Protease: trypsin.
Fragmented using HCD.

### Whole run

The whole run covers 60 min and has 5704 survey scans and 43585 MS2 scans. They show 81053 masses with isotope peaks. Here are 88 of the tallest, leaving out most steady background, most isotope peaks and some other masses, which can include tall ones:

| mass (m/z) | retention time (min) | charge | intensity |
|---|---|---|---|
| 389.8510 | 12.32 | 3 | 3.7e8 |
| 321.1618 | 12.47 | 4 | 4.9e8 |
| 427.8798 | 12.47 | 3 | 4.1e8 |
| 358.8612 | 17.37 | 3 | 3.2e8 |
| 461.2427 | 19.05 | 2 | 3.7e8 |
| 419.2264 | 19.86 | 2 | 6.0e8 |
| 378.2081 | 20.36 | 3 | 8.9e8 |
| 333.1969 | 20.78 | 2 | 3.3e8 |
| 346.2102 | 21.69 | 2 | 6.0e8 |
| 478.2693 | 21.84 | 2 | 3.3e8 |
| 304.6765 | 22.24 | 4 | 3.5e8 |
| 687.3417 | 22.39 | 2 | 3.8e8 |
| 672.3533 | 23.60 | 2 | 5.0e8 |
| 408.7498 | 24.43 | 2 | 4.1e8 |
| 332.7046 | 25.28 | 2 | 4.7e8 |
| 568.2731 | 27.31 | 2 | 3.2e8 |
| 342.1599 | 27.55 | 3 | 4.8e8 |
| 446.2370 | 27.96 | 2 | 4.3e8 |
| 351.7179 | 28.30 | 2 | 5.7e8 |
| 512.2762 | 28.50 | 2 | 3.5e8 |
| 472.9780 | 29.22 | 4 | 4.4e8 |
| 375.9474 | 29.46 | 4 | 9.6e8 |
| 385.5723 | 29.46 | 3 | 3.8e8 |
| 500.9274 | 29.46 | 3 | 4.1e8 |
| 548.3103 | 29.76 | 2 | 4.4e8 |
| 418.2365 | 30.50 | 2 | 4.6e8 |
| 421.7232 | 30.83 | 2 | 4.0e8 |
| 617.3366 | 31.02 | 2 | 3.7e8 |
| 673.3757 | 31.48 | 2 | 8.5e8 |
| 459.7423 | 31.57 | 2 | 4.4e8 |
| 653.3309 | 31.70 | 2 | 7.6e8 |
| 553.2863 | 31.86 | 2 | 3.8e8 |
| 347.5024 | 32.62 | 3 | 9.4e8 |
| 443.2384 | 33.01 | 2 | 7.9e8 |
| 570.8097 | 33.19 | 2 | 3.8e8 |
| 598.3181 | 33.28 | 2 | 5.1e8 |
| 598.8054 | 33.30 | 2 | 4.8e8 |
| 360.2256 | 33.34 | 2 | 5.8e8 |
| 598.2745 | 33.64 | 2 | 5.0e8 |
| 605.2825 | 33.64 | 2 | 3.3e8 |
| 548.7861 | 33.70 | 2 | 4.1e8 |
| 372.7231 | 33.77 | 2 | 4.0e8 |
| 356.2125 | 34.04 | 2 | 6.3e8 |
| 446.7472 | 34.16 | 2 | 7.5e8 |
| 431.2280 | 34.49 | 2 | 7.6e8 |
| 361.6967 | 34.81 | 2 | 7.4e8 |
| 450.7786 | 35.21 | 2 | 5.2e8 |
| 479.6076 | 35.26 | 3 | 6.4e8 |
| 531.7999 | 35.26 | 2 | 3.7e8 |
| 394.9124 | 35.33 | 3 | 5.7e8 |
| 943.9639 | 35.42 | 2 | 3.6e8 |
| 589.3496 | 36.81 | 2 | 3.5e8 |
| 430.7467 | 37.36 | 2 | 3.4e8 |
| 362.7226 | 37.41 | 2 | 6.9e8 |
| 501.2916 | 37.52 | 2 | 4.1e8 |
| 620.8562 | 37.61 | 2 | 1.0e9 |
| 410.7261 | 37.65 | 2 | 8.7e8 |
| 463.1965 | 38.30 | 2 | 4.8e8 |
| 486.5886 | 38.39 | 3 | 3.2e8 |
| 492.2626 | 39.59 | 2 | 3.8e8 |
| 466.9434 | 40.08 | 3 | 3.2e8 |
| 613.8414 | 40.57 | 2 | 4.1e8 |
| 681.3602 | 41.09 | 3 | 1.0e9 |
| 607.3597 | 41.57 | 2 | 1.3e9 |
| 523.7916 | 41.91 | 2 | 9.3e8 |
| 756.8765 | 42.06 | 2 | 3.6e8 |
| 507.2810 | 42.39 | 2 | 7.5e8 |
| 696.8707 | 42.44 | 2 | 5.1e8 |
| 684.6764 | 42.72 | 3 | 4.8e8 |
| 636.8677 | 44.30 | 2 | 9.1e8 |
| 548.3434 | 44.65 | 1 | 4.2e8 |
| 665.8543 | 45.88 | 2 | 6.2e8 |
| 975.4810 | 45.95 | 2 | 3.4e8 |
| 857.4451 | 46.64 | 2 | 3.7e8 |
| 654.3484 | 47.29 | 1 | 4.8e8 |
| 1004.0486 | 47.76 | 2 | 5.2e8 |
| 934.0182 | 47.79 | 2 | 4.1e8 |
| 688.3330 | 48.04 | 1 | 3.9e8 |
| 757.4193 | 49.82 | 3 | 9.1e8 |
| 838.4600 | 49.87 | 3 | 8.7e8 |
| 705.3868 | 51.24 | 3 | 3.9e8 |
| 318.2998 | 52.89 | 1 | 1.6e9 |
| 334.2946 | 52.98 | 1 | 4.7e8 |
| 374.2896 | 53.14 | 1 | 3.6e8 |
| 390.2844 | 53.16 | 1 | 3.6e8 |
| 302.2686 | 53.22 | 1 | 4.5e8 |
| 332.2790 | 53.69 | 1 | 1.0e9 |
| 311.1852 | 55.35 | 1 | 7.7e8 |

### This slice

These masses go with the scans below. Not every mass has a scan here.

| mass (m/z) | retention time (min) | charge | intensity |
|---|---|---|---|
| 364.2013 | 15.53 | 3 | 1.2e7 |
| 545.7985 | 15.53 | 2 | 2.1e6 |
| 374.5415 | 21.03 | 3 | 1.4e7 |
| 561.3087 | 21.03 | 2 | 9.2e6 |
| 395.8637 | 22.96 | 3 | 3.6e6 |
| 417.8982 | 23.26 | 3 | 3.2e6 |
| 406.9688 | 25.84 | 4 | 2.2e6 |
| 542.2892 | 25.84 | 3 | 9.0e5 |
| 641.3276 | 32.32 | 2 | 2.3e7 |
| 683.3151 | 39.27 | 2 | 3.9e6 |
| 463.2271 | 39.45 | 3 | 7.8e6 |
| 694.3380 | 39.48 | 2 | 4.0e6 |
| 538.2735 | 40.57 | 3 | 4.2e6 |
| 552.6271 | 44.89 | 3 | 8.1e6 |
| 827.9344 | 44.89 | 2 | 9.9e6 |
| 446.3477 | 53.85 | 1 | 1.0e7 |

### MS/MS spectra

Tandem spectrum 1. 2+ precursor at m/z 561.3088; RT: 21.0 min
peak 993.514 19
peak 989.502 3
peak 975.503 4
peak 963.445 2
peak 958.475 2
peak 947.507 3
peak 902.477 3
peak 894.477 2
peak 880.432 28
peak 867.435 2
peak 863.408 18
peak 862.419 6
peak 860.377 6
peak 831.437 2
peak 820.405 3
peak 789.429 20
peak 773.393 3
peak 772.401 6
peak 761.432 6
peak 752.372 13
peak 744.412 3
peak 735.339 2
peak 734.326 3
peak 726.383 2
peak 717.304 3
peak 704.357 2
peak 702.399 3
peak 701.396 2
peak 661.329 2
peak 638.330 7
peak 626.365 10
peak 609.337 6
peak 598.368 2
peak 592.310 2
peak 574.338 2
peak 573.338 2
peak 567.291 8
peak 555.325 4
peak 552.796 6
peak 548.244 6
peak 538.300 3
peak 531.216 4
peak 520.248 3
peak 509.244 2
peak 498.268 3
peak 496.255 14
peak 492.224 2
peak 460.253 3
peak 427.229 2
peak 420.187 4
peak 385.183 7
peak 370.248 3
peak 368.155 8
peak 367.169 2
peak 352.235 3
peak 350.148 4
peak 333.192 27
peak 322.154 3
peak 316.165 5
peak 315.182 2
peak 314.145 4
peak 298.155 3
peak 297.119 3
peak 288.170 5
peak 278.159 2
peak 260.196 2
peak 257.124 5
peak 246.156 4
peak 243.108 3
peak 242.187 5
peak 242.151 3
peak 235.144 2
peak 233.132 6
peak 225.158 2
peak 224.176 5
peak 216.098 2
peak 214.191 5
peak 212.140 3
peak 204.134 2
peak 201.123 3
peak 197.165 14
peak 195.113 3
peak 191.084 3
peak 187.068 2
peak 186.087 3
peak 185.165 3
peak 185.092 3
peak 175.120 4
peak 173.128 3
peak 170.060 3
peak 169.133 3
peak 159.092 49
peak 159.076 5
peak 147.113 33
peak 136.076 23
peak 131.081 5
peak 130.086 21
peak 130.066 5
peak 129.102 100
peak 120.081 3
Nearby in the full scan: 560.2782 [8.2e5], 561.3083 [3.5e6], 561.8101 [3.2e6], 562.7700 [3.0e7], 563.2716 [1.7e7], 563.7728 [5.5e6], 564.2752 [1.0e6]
Sequences that fit:
* KIQNAAYWK (confidence 99%)
Peak identities:
ion	m/z
y1-H2O	129.102
imm. W	159.092
y1	147.113
y7	880.432
y2	333.192
imm. Y	136.076
y1-NH3	130.086
b7	789.429
y8	993.514
y7-NH3	863.408
y3	496.255
y6	752.372
b6	626.365
y4	567.291
int. QNAA	385.183
y5	638.330
precursor-NH3++	552.796
b6-NH3	609.337
a7	761.432
b7-NH3	772.401
int. NAA	257.124
y2-NH3	316.165
b2	242.187
a2	214.191
b2-H2O	224.176
int. QNA	314.145
int. NAAY	420.187
int. YW	350.148
b8	975.503
b5	555.325
a8	947.507
b3-H2O	352.235
b5-NH3	538.300
b3	370.248
int. IQ	242.151
int. YW-CO	322.154
int. QN	243.108
int. NA	186.087
y2-H2O	315.182
b2-NH3	225.158
b8-NH3	958.475
a6	598.368
y6-NH3	735.339
int. IQNA	427.229
int. AAYW	492.224

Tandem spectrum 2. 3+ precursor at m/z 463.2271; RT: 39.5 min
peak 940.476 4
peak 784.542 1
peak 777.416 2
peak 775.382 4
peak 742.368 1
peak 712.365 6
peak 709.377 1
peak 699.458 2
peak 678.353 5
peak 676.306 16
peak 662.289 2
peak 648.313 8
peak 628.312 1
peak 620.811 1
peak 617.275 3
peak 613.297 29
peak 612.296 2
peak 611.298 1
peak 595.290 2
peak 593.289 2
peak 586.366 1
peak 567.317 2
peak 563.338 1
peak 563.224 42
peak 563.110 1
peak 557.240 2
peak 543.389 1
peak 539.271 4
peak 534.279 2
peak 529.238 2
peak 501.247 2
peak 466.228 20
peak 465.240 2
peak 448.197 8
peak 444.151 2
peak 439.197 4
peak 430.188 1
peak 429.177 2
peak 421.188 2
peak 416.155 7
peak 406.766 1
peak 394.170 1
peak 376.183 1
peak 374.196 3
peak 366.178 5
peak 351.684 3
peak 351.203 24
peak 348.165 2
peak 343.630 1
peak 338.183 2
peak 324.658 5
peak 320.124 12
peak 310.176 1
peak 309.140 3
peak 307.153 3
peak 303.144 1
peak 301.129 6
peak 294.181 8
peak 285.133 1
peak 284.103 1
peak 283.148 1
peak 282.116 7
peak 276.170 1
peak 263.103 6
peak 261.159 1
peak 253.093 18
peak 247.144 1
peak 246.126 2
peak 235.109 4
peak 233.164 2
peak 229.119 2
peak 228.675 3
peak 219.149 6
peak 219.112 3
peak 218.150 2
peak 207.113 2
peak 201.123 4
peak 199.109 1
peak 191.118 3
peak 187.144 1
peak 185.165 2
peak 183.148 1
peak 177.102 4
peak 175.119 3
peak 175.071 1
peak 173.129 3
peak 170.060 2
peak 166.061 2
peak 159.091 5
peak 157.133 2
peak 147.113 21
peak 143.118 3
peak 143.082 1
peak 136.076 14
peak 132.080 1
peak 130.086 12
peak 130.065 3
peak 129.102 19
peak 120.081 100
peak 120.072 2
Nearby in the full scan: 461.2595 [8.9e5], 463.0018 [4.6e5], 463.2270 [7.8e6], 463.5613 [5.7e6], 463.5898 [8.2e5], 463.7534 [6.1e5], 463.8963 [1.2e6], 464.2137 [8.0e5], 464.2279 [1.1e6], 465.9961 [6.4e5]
Sequences that fit:
* FYHDIVFDGFK (confidence 99%)
Peak identities:
ion	m/z
imm. F	120.081
b4	563.224
y5	613.297
y3	351.203
y1	147.113
y4	466.228
y1-H2O	129.102
int. HD	253.093
b5	676.306
imm. Y	136.076
int. FDG	320.124
y1-NH3	130.086
y2	294.181
b3	448.197
a5	648.313
b4++	282.116
int. YHD	416.155
y6	712.365
int. VF-CO	219.149
int. FD	263.103
int. YH	301.129
int. HDI	366.178
int. FD-CO	235.109
y8	940.476
b6	775.382
y9++	539.271
int. DI-CO	201.123
y5++	307.153
int. DI	229.119
y5-H2O	595.290
int. YHDI	529.238
y2-H2O	276.170
b3-H2O	430.188
int. VF	247.144

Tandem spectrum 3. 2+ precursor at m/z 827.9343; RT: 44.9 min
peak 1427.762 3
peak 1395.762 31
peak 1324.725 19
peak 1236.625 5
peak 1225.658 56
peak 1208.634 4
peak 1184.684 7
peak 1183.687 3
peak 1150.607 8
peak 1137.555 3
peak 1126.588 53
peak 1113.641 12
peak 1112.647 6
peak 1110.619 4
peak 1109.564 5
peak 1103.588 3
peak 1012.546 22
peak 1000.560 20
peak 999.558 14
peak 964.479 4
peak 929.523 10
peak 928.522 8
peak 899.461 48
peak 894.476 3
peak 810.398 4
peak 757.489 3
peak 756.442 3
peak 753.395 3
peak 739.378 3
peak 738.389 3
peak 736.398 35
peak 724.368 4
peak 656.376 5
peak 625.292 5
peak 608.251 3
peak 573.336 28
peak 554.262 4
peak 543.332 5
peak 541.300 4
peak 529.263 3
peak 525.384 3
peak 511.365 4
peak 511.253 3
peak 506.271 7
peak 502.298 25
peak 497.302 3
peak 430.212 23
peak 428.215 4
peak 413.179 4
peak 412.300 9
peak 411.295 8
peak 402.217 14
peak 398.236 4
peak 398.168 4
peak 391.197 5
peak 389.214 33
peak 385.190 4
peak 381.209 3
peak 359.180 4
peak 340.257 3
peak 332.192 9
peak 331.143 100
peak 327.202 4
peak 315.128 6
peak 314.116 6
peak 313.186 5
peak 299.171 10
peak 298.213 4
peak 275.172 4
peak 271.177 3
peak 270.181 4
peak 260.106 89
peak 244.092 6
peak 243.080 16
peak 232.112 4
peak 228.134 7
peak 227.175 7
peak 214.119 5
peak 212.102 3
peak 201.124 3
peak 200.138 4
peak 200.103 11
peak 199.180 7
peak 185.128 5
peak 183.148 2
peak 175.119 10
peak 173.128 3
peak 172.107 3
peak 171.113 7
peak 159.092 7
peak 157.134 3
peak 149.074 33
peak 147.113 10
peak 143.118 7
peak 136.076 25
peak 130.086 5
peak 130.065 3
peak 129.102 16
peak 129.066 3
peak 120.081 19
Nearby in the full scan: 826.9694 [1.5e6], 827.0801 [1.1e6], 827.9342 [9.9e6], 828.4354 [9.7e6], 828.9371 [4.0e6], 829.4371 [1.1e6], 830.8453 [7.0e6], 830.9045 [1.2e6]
Sequences that fit:
* MQAVVNLYYALGGGAK (confidence 99%)
Peak identities:
ion	m/z
b3	331.143
b2	260.106
y12	1225.658
y11	1126.588
y9	899.461
y8	736.398
y5	389.214
y14	1395.762
y7	573.336
y6	502.298
imm. Y	136.076
b4	430.212
y10	1012.546
y13	1324.725
b2-NH3	243.080
y1-H2O	129.102
a4	402.217
int. QA	200.103
int. QAV	299.171
y1	147.113
y4	332.192
int. AV	171.113
int. AV-CO	143.118
int. NL	228.134
b3-NH3	314.116
int. VN	214.119
int. NLY	391.197
int. VVN	313.186
y1-NH3	130.086
int. AL	185.128
y11-NH3	1109.564
y12-NH3	1208.634
int. AVV	270.181
int. VNL	327.202
a2	232.112
y2-H2O	200.138
int. YYA	398.168
int. QAVV	398.236
y3	275.172
int. NLYY	554.262
y2-NH3	201.124
int. QA-CO	172.107
int. LYYA	511.253
int. AL-CO	157.134
b7-H2O	738.389
b7-NH3	739.378
int. GA	129.066

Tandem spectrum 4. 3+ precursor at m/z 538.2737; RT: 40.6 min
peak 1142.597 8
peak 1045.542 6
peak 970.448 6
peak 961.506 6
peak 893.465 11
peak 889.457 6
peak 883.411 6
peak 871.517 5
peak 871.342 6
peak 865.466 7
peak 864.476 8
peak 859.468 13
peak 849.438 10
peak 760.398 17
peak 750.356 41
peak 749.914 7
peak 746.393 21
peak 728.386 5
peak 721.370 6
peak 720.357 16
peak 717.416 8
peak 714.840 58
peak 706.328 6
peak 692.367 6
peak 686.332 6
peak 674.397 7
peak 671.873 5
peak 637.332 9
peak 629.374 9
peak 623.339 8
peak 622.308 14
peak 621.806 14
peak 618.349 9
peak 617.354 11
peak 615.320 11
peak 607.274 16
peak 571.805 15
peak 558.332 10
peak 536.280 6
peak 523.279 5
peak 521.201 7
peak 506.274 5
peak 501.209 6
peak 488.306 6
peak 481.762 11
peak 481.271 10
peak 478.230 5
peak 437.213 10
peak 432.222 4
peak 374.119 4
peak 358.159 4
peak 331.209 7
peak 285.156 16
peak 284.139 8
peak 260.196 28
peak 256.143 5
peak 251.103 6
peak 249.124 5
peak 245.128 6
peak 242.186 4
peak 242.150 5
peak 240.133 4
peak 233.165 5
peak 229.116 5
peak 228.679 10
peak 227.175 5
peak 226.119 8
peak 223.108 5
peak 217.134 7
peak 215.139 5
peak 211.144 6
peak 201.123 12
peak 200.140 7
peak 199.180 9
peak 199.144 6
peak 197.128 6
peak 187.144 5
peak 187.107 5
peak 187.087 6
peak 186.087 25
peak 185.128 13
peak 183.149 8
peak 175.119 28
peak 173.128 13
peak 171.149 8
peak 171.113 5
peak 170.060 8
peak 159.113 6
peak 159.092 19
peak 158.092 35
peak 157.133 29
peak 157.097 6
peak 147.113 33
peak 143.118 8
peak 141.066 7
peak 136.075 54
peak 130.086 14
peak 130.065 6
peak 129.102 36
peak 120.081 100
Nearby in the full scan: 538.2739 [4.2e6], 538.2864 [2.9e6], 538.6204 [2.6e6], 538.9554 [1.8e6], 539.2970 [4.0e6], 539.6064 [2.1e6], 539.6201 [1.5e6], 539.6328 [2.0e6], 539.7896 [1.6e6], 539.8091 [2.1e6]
Sequences that fit:
* KAYDELFEEDLLK (confidence 99%)
Peak identities:
ion	m/z
imm. F	120.081
imm. Y	136.075
y1-H2O	129.102
y1	147.113
y2	260.196
y6	746.393
b5	607.274
b6	720.357
y1-NH3	130.086
y5	617.354
y7	893.465
b2	200.140
y4	488.306
y6-H2O	728.386
y3++	187.144
b4	478.230
int. EED	374.119
int. DEL	358.159
y2-H2O	242.186

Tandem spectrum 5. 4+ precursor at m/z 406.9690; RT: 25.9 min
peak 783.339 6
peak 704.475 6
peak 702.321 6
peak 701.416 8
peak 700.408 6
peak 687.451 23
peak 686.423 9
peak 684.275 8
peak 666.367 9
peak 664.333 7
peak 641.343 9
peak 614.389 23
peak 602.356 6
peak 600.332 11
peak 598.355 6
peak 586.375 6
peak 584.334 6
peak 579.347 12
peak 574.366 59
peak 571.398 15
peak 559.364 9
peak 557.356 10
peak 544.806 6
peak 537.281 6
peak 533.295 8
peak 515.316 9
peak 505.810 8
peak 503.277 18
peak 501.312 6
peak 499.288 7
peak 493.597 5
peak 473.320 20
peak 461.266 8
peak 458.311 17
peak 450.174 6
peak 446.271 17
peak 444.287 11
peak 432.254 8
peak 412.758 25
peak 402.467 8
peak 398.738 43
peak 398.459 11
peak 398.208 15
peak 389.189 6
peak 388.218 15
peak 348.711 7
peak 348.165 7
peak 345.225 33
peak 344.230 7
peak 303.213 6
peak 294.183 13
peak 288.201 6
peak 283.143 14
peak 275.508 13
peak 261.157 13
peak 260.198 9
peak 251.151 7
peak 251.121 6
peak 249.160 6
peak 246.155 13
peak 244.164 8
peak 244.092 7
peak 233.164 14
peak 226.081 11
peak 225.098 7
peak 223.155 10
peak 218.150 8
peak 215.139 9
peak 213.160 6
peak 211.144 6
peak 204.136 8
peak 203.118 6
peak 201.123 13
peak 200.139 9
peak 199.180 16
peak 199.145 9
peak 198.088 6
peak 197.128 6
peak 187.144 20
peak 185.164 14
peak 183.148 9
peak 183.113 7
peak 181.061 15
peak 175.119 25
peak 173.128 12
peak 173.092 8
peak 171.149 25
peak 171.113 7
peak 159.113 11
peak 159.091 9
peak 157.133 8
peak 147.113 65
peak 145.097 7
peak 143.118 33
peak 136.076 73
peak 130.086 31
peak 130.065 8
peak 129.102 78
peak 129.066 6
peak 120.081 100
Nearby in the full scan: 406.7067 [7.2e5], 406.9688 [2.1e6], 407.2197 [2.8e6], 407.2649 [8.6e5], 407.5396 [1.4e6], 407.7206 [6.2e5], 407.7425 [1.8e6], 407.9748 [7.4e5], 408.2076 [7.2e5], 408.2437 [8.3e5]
Sequences that fit:
* ENSHFSVHITGLRK (confidence 99%)
Peak identities:
ion	m/z
imm. F	120.081
y1-H2O	129.102
y1	147.113
y5	574.366
y1-NH3	130.086
y7++	412.758
y6	687.451
y4	473.320
y7+++	275.508
y10++	579.347
b2-H2O	226.081
y3-NH3++	200.139
y9++	505.810
y12+++	461.266
y11+++	432.254
precursor-H2O++++	402.467
b6-H2O	684.275
y6++	344.230
b2	244.092
b4-H2O	450.174
b7-H2O	783.339
y2	303.213

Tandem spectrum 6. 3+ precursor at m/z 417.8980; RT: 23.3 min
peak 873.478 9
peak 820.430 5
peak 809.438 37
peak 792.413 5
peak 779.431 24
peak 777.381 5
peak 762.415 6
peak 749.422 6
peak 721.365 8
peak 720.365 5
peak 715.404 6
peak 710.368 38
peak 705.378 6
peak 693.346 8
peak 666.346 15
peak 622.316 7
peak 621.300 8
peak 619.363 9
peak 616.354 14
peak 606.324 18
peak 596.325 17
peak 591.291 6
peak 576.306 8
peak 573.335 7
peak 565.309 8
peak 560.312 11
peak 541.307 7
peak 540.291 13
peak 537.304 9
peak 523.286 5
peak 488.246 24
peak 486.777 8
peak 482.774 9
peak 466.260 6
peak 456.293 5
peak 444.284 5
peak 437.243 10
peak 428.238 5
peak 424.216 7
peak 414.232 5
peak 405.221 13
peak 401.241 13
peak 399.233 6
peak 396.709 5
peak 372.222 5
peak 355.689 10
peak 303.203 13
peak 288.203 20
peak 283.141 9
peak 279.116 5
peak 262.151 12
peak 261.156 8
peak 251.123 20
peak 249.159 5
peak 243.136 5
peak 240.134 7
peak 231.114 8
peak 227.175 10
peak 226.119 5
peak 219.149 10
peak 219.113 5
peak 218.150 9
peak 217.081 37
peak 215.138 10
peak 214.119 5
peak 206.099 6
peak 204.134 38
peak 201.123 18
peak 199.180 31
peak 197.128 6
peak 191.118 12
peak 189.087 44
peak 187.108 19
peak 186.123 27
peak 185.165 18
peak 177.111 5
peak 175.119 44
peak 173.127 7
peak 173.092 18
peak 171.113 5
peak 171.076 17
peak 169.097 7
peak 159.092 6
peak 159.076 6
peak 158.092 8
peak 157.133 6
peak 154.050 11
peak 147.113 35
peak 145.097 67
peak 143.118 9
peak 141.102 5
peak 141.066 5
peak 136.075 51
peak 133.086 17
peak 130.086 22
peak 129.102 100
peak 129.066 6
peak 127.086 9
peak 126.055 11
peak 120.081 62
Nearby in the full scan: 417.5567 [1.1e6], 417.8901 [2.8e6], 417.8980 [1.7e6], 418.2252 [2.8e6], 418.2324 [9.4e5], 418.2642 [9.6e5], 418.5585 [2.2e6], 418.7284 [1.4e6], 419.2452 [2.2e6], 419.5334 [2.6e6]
Sequences that fit:
* SELIVNGNHIR (confidence 99%)
Peak identities:
ion	m/z
a2	189.087
y1	175.119
y6	710.368
b2	217.081
y7	809.438
y2	288.203
y5	596.325
y7++	405.221
y6++	355.689
y6-NH3	693.346
y1-NH3	158.092
y7-NH3++	396.709
y7-NH3	792.413

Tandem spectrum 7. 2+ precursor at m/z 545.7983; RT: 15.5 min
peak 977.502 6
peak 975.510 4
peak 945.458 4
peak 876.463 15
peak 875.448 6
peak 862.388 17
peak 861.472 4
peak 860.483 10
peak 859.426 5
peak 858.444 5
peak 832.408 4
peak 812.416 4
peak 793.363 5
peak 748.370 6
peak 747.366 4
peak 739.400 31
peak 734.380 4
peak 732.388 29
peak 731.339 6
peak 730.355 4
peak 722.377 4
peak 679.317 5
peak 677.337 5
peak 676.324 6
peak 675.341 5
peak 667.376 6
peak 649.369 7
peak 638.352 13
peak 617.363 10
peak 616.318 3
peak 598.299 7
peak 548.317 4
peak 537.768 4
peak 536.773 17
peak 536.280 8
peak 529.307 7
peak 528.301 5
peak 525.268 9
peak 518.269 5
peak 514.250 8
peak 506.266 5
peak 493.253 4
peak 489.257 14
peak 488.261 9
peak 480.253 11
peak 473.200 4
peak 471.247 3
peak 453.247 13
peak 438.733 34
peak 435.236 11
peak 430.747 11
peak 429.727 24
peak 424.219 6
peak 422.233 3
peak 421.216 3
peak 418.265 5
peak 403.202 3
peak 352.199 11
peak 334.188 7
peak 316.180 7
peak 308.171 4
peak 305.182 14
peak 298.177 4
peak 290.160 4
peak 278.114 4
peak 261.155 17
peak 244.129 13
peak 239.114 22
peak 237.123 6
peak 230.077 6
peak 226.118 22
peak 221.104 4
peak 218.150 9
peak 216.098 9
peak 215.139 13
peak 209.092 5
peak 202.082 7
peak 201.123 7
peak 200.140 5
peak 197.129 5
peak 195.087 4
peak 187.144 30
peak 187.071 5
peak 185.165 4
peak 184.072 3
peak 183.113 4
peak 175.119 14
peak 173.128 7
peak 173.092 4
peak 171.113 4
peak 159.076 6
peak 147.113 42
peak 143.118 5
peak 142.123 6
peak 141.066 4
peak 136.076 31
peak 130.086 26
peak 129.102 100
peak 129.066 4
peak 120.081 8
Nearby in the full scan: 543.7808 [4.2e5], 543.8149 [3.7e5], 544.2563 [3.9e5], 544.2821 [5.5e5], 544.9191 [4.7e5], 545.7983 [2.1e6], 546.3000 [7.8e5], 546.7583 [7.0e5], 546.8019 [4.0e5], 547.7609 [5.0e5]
Sequences that fit:
* LTHTLTYNK (confidence 99%)
Peak identities:
ion	m/z
y1-H2O	129.102
y1	147.113
y7++	438.733
imm. Y	136.076
y6	739.400
a2	187.144
y1-NH3	130.086
y7-H2O++	429.727
int. TH	239.114
y2	261.155
y7	876.463
y8++	489.257
y5	638.352
y2-NH3	244.129
b2	215.139
b4	453.247
b4-H2O	435.236
y8-H2O++	480.253
b3	352.199
y4	525.268
b6-H2O	649.369
y3	424.219
b6	667.376
y8	977.502
y7-NH3	859.426
b2-H2O	197.129
y7-H2O	858.444
int. TH-H2O	221.104
y6-NH3	722.377
b5-H2O	548.317
int. YN	278.114

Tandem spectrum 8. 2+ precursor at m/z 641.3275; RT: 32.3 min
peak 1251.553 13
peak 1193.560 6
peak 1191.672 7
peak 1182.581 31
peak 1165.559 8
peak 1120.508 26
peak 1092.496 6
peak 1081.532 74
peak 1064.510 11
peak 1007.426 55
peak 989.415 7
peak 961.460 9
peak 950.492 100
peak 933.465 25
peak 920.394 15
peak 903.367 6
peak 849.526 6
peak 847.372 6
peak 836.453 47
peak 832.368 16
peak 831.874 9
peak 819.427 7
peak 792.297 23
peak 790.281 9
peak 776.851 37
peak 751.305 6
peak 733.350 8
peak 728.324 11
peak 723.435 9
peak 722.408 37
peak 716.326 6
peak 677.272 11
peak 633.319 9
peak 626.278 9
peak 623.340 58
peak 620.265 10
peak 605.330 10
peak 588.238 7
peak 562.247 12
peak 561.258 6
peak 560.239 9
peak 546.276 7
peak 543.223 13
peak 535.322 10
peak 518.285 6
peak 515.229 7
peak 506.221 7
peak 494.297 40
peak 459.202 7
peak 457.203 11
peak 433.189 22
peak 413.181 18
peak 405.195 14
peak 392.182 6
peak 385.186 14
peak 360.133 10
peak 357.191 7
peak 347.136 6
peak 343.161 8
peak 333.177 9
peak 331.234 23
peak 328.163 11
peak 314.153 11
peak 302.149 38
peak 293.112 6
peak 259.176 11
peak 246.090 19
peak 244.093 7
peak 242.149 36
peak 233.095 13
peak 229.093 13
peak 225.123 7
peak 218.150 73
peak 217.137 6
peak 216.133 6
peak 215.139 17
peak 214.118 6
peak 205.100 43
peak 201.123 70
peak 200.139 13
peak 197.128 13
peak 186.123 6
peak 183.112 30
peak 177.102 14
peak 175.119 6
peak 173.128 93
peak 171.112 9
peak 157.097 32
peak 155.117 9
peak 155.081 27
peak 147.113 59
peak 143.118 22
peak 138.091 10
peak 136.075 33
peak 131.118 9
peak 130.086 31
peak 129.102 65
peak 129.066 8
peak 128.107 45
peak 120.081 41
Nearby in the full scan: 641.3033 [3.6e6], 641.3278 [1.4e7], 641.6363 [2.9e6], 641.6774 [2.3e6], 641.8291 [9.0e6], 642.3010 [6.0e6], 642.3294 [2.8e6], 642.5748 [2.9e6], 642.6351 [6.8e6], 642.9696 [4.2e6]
Sequences that fit:
* VTMNNVEYLAK (confidence 99%)
Peak identities:
ion	m/z
y8	950.492
a2	173.128
y9	1081.532
y2	218.150
b2	201.123
y1-H2O	129.102
y1	147.113
y5	623.340
y7	836.453
int. TM-CO	205.100
y4	494.297
y6	722.408
imm. Y	136.075
y1-NH3	130.086
y10	1182.581
b2-H2O	183.112
y8-NH3	933.465
y3	331.234
int. MN	246.090
int. NN	229.093
int. TM	233.095
b5-NH3	543.223
y2-H2O	200.139
b3-H2O	314.153
int. NNVE	457.203
b9	1064.510
int. NNV	328.163
y5-H2O	605.330
int. MNN	360.133
int. NVE	343.161
y10-NH3	1165.559
int. NVEY	506.221
y7-NH3	819.427
int. MNNV	459.202
int. NV	214.118
int. TMN	347.136
int. EY	293.112
int. VEY	392.182
int. NV-CO	186.123

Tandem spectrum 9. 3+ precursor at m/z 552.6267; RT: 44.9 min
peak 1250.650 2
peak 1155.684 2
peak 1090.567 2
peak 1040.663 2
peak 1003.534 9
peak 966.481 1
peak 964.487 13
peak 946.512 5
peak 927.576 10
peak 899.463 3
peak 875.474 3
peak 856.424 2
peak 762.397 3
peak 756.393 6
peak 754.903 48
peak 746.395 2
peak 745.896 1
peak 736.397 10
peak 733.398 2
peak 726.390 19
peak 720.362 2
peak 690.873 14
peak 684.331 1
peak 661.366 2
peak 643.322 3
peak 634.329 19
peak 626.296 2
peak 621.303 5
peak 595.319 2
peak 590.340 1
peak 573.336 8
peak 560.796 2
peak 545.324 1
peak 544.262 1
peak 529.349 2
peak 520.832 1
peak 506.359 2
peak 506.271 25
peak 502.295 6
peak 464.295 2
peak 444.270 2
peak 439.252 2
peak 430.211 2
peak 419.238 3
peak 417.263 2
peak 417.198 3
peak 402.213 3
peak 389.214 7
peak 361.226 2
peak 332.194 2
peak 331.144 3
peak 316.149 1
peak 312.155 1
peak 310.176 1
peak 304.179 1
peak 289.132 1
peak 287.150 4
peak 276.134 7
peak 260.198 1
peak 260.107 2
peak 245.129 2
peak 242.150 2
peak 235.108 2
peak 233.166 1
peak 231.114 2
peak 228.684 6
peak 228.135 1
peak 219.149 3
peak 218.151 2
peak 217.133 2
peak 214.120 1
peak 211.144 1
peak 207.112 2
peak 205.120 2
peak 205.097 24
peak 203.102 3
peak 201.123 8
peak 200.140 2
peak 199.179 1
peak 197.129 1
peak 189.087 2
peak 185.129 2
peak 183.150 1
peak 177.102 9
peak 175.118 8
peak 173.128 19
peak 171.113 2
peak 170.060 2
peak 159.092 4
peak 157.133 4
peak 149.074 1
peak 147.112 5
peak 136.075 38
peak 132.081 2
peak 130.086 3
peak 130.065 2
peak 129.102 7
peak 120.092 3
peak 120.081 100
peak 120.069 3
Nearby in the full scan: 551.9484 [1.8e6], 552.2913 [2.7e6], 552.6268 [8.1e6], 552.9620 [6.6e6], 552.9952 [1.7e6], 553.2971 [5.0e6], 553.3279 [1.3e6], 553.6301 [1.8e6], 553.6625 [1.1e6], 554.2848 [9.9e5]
Sequences that fit:
* MQAVVNLYYALGGGAK with an M+1 precursor (confidence 99%)
Peak identities:
ion	m/z
imm. Y	136.075
y8	736.397
y2-NH3	201.123
y7	573.336
y5	389.214
y1-H2O	129.102
y6	502.295
y1	147.112
b6	643.322
y1-NH3	130.086
y9	899.463
b3	331.144
a4	402.213
b4	430.211
b2	260.107
y4	332.194
y2	218.151
b6-NH3	626.296
y2-H2O	200.140

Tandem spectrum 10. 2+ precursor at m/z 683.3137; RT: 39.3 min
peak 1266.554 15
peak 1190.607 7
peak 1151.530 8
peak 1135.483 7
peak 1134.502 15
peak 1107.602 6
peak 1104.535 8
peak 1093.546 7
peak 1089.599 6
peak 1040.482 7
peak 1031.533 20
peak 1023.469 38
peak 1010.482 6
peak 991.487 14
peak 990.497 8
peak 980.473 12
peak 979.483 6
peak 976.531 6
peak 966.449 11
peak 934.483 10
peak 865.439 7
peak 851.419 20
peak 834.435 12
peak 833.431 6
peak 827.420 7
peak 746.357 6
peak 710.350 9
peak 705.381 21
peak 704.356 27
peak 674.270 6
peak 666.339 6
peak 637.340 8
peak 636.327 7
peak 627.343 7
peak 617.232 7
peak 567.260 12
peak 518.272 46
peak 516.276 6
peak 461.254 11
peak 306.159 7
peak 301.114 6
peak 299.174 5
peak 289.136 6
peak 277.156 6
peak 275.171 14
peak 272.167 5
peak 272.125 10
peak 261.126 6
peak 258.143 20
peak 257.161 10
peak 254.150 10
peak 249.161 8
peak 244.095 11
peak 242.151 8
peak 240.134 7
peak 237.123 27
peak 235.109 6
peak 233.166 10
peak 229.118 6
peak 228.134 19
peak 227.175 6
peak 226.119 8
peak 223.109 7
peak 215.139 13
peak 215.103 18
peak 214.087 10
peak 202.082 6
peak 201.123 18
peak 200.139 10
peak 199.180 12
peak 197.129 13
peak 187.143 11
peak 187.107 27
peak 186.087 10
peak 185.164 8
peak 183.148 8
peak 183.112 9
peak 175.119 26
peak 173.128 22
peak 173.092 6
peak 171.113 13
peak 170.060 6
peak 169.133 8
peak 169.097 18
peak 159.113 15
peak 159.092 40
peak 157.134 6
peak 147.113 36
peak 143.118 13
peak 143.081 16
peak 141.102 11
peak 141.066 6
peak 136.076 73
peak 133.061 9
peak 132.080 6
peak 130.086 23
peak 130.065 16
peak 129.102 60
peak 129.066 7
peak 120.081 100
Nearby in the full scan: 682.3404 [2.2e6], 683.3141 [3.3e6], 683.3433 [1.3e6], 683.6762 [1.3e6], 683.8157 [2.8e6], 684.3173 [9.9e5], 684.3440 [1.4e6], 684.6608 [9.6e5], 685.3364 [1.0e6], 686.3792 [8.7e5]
Sequences that fit:
* VDQGDFWGWQK (confidence 99%)
Peak identities:
ion	m/z
imm. F	120.081
y1-H2O	129.102
y4	518.272
imm. W	159.092
y8	1023.469
y1	147.113
y5	704.356
a2	187.107
y1-NH3	130.086
y6	851.419
y2-NH3	258.143
b2	215.103
y9-NH3	1134.502
y10	1266.554
y2	275.171
y9-H2O++	567.260
y7	966.449
y3	461.254
y2-H2O	257.161
y9	1151.530
int. DQG	301.114

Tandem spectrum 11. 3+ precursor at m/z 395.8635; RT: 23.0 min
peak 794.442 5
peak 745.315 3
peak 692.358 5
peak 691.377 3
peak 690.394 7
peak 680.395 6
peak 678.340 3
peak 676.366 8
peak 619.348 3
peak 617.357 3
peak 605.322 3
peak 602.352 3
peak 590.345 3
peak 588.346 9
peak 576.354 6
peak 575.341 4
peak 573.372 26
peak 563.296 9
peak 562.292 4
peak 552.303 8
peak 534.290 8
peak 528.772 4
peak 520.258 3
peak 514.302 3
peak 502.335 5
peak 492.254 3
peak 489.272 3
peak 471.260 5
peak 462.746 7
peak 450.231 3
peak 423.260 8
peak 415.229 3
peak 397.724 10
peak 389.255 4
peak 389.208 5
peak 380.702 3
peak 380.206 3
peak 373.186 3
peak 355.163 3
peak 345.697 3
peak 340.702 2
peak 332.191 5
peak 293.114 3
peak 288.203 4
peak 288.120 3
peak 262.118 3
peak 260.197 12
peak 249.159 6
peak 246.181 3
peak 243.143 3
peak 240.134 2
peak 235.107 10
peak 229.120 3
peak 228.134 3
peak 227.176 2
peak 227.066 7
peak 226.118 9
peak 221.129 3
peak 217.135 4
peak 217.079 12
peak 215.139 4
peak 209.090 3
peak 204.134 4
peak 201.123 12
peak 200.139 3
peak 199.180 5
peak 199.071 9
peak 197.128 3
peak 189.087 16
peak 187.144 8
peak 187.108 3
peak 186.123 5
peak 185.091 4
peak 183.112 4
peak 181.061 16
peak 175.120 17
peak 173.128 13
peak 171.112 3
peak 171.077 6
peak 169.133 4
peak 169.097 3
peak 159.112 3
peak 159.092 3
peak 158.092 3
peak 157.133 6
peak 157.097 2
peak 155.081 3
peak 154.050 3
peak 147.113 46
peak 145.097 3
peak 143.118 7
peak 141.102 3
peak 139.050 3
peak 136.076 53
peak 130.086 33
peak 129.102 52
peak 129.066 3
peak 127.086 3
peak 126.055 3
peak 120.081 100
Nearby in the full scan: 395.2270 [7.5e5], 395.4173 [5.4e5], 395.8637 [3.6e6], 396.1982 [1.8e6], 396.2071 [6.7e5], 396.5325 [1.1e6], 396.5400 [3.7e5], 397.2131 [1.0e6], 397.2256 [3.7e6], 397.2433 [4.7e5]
Sequences that fit:
* EDFNKEYLK (confidence 99%)
Peak identities:
ion	m/z
imm. F	120.081
imm. Y	136.076
y1-H2O	129.102
y1	147.113
y1-NH3	130.086
y2	260.197
a2	217.079
y6++	397.724
y4	552.303
y3	423.260
y4-H2O	534.290
b2-H2O	227.066
y7-NH3++	462.746
y5	680.395
y6-NH3++	389.208
y6	794.442
y7++	471.260
y5-NH3++	332.191
y8++	528.772
y8-NH3++	520.258
b6-H2O	745.315
int. EY	293.114
int. FN	262.118
y5++	340.702

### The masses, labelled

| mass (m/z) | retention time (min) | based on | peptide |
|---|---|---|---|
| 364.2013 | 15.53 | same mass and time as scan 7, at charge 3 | LTHTLTYNK |
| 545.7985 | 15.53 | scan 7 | LTHTLTYNK |
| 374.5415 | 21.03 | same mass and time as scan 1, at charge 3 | KIQNAAYWK |
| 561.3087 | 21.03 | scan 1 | KIQNAAYWK |
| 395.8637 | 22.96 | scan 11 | EDFNKEYLK |
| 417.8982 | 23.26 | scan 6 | SELIVNGNHIR |
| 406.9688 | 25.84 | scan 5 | ENSHFSVHITGLRK |
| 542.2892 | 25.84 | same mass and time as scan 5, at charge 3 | ENSHFSVHITGLRK |
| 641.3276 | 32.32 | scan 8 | VTMNNVEYLAK |
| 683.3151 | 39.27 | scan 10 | VDQGDFWGWQK |
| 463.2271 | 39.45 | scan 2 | FYHDIVFDGFK |
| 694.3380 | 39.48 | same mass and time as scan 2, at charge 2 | FYHDIVFDGFK |
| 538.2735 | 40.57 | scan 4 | KAYDELFEEDLLK |
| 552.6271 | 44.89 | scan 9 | MQAVVNLYYALGGGAK with an M+1 precursor |
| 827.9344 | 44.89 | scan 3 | MQAVVNLYYALGGGAK |
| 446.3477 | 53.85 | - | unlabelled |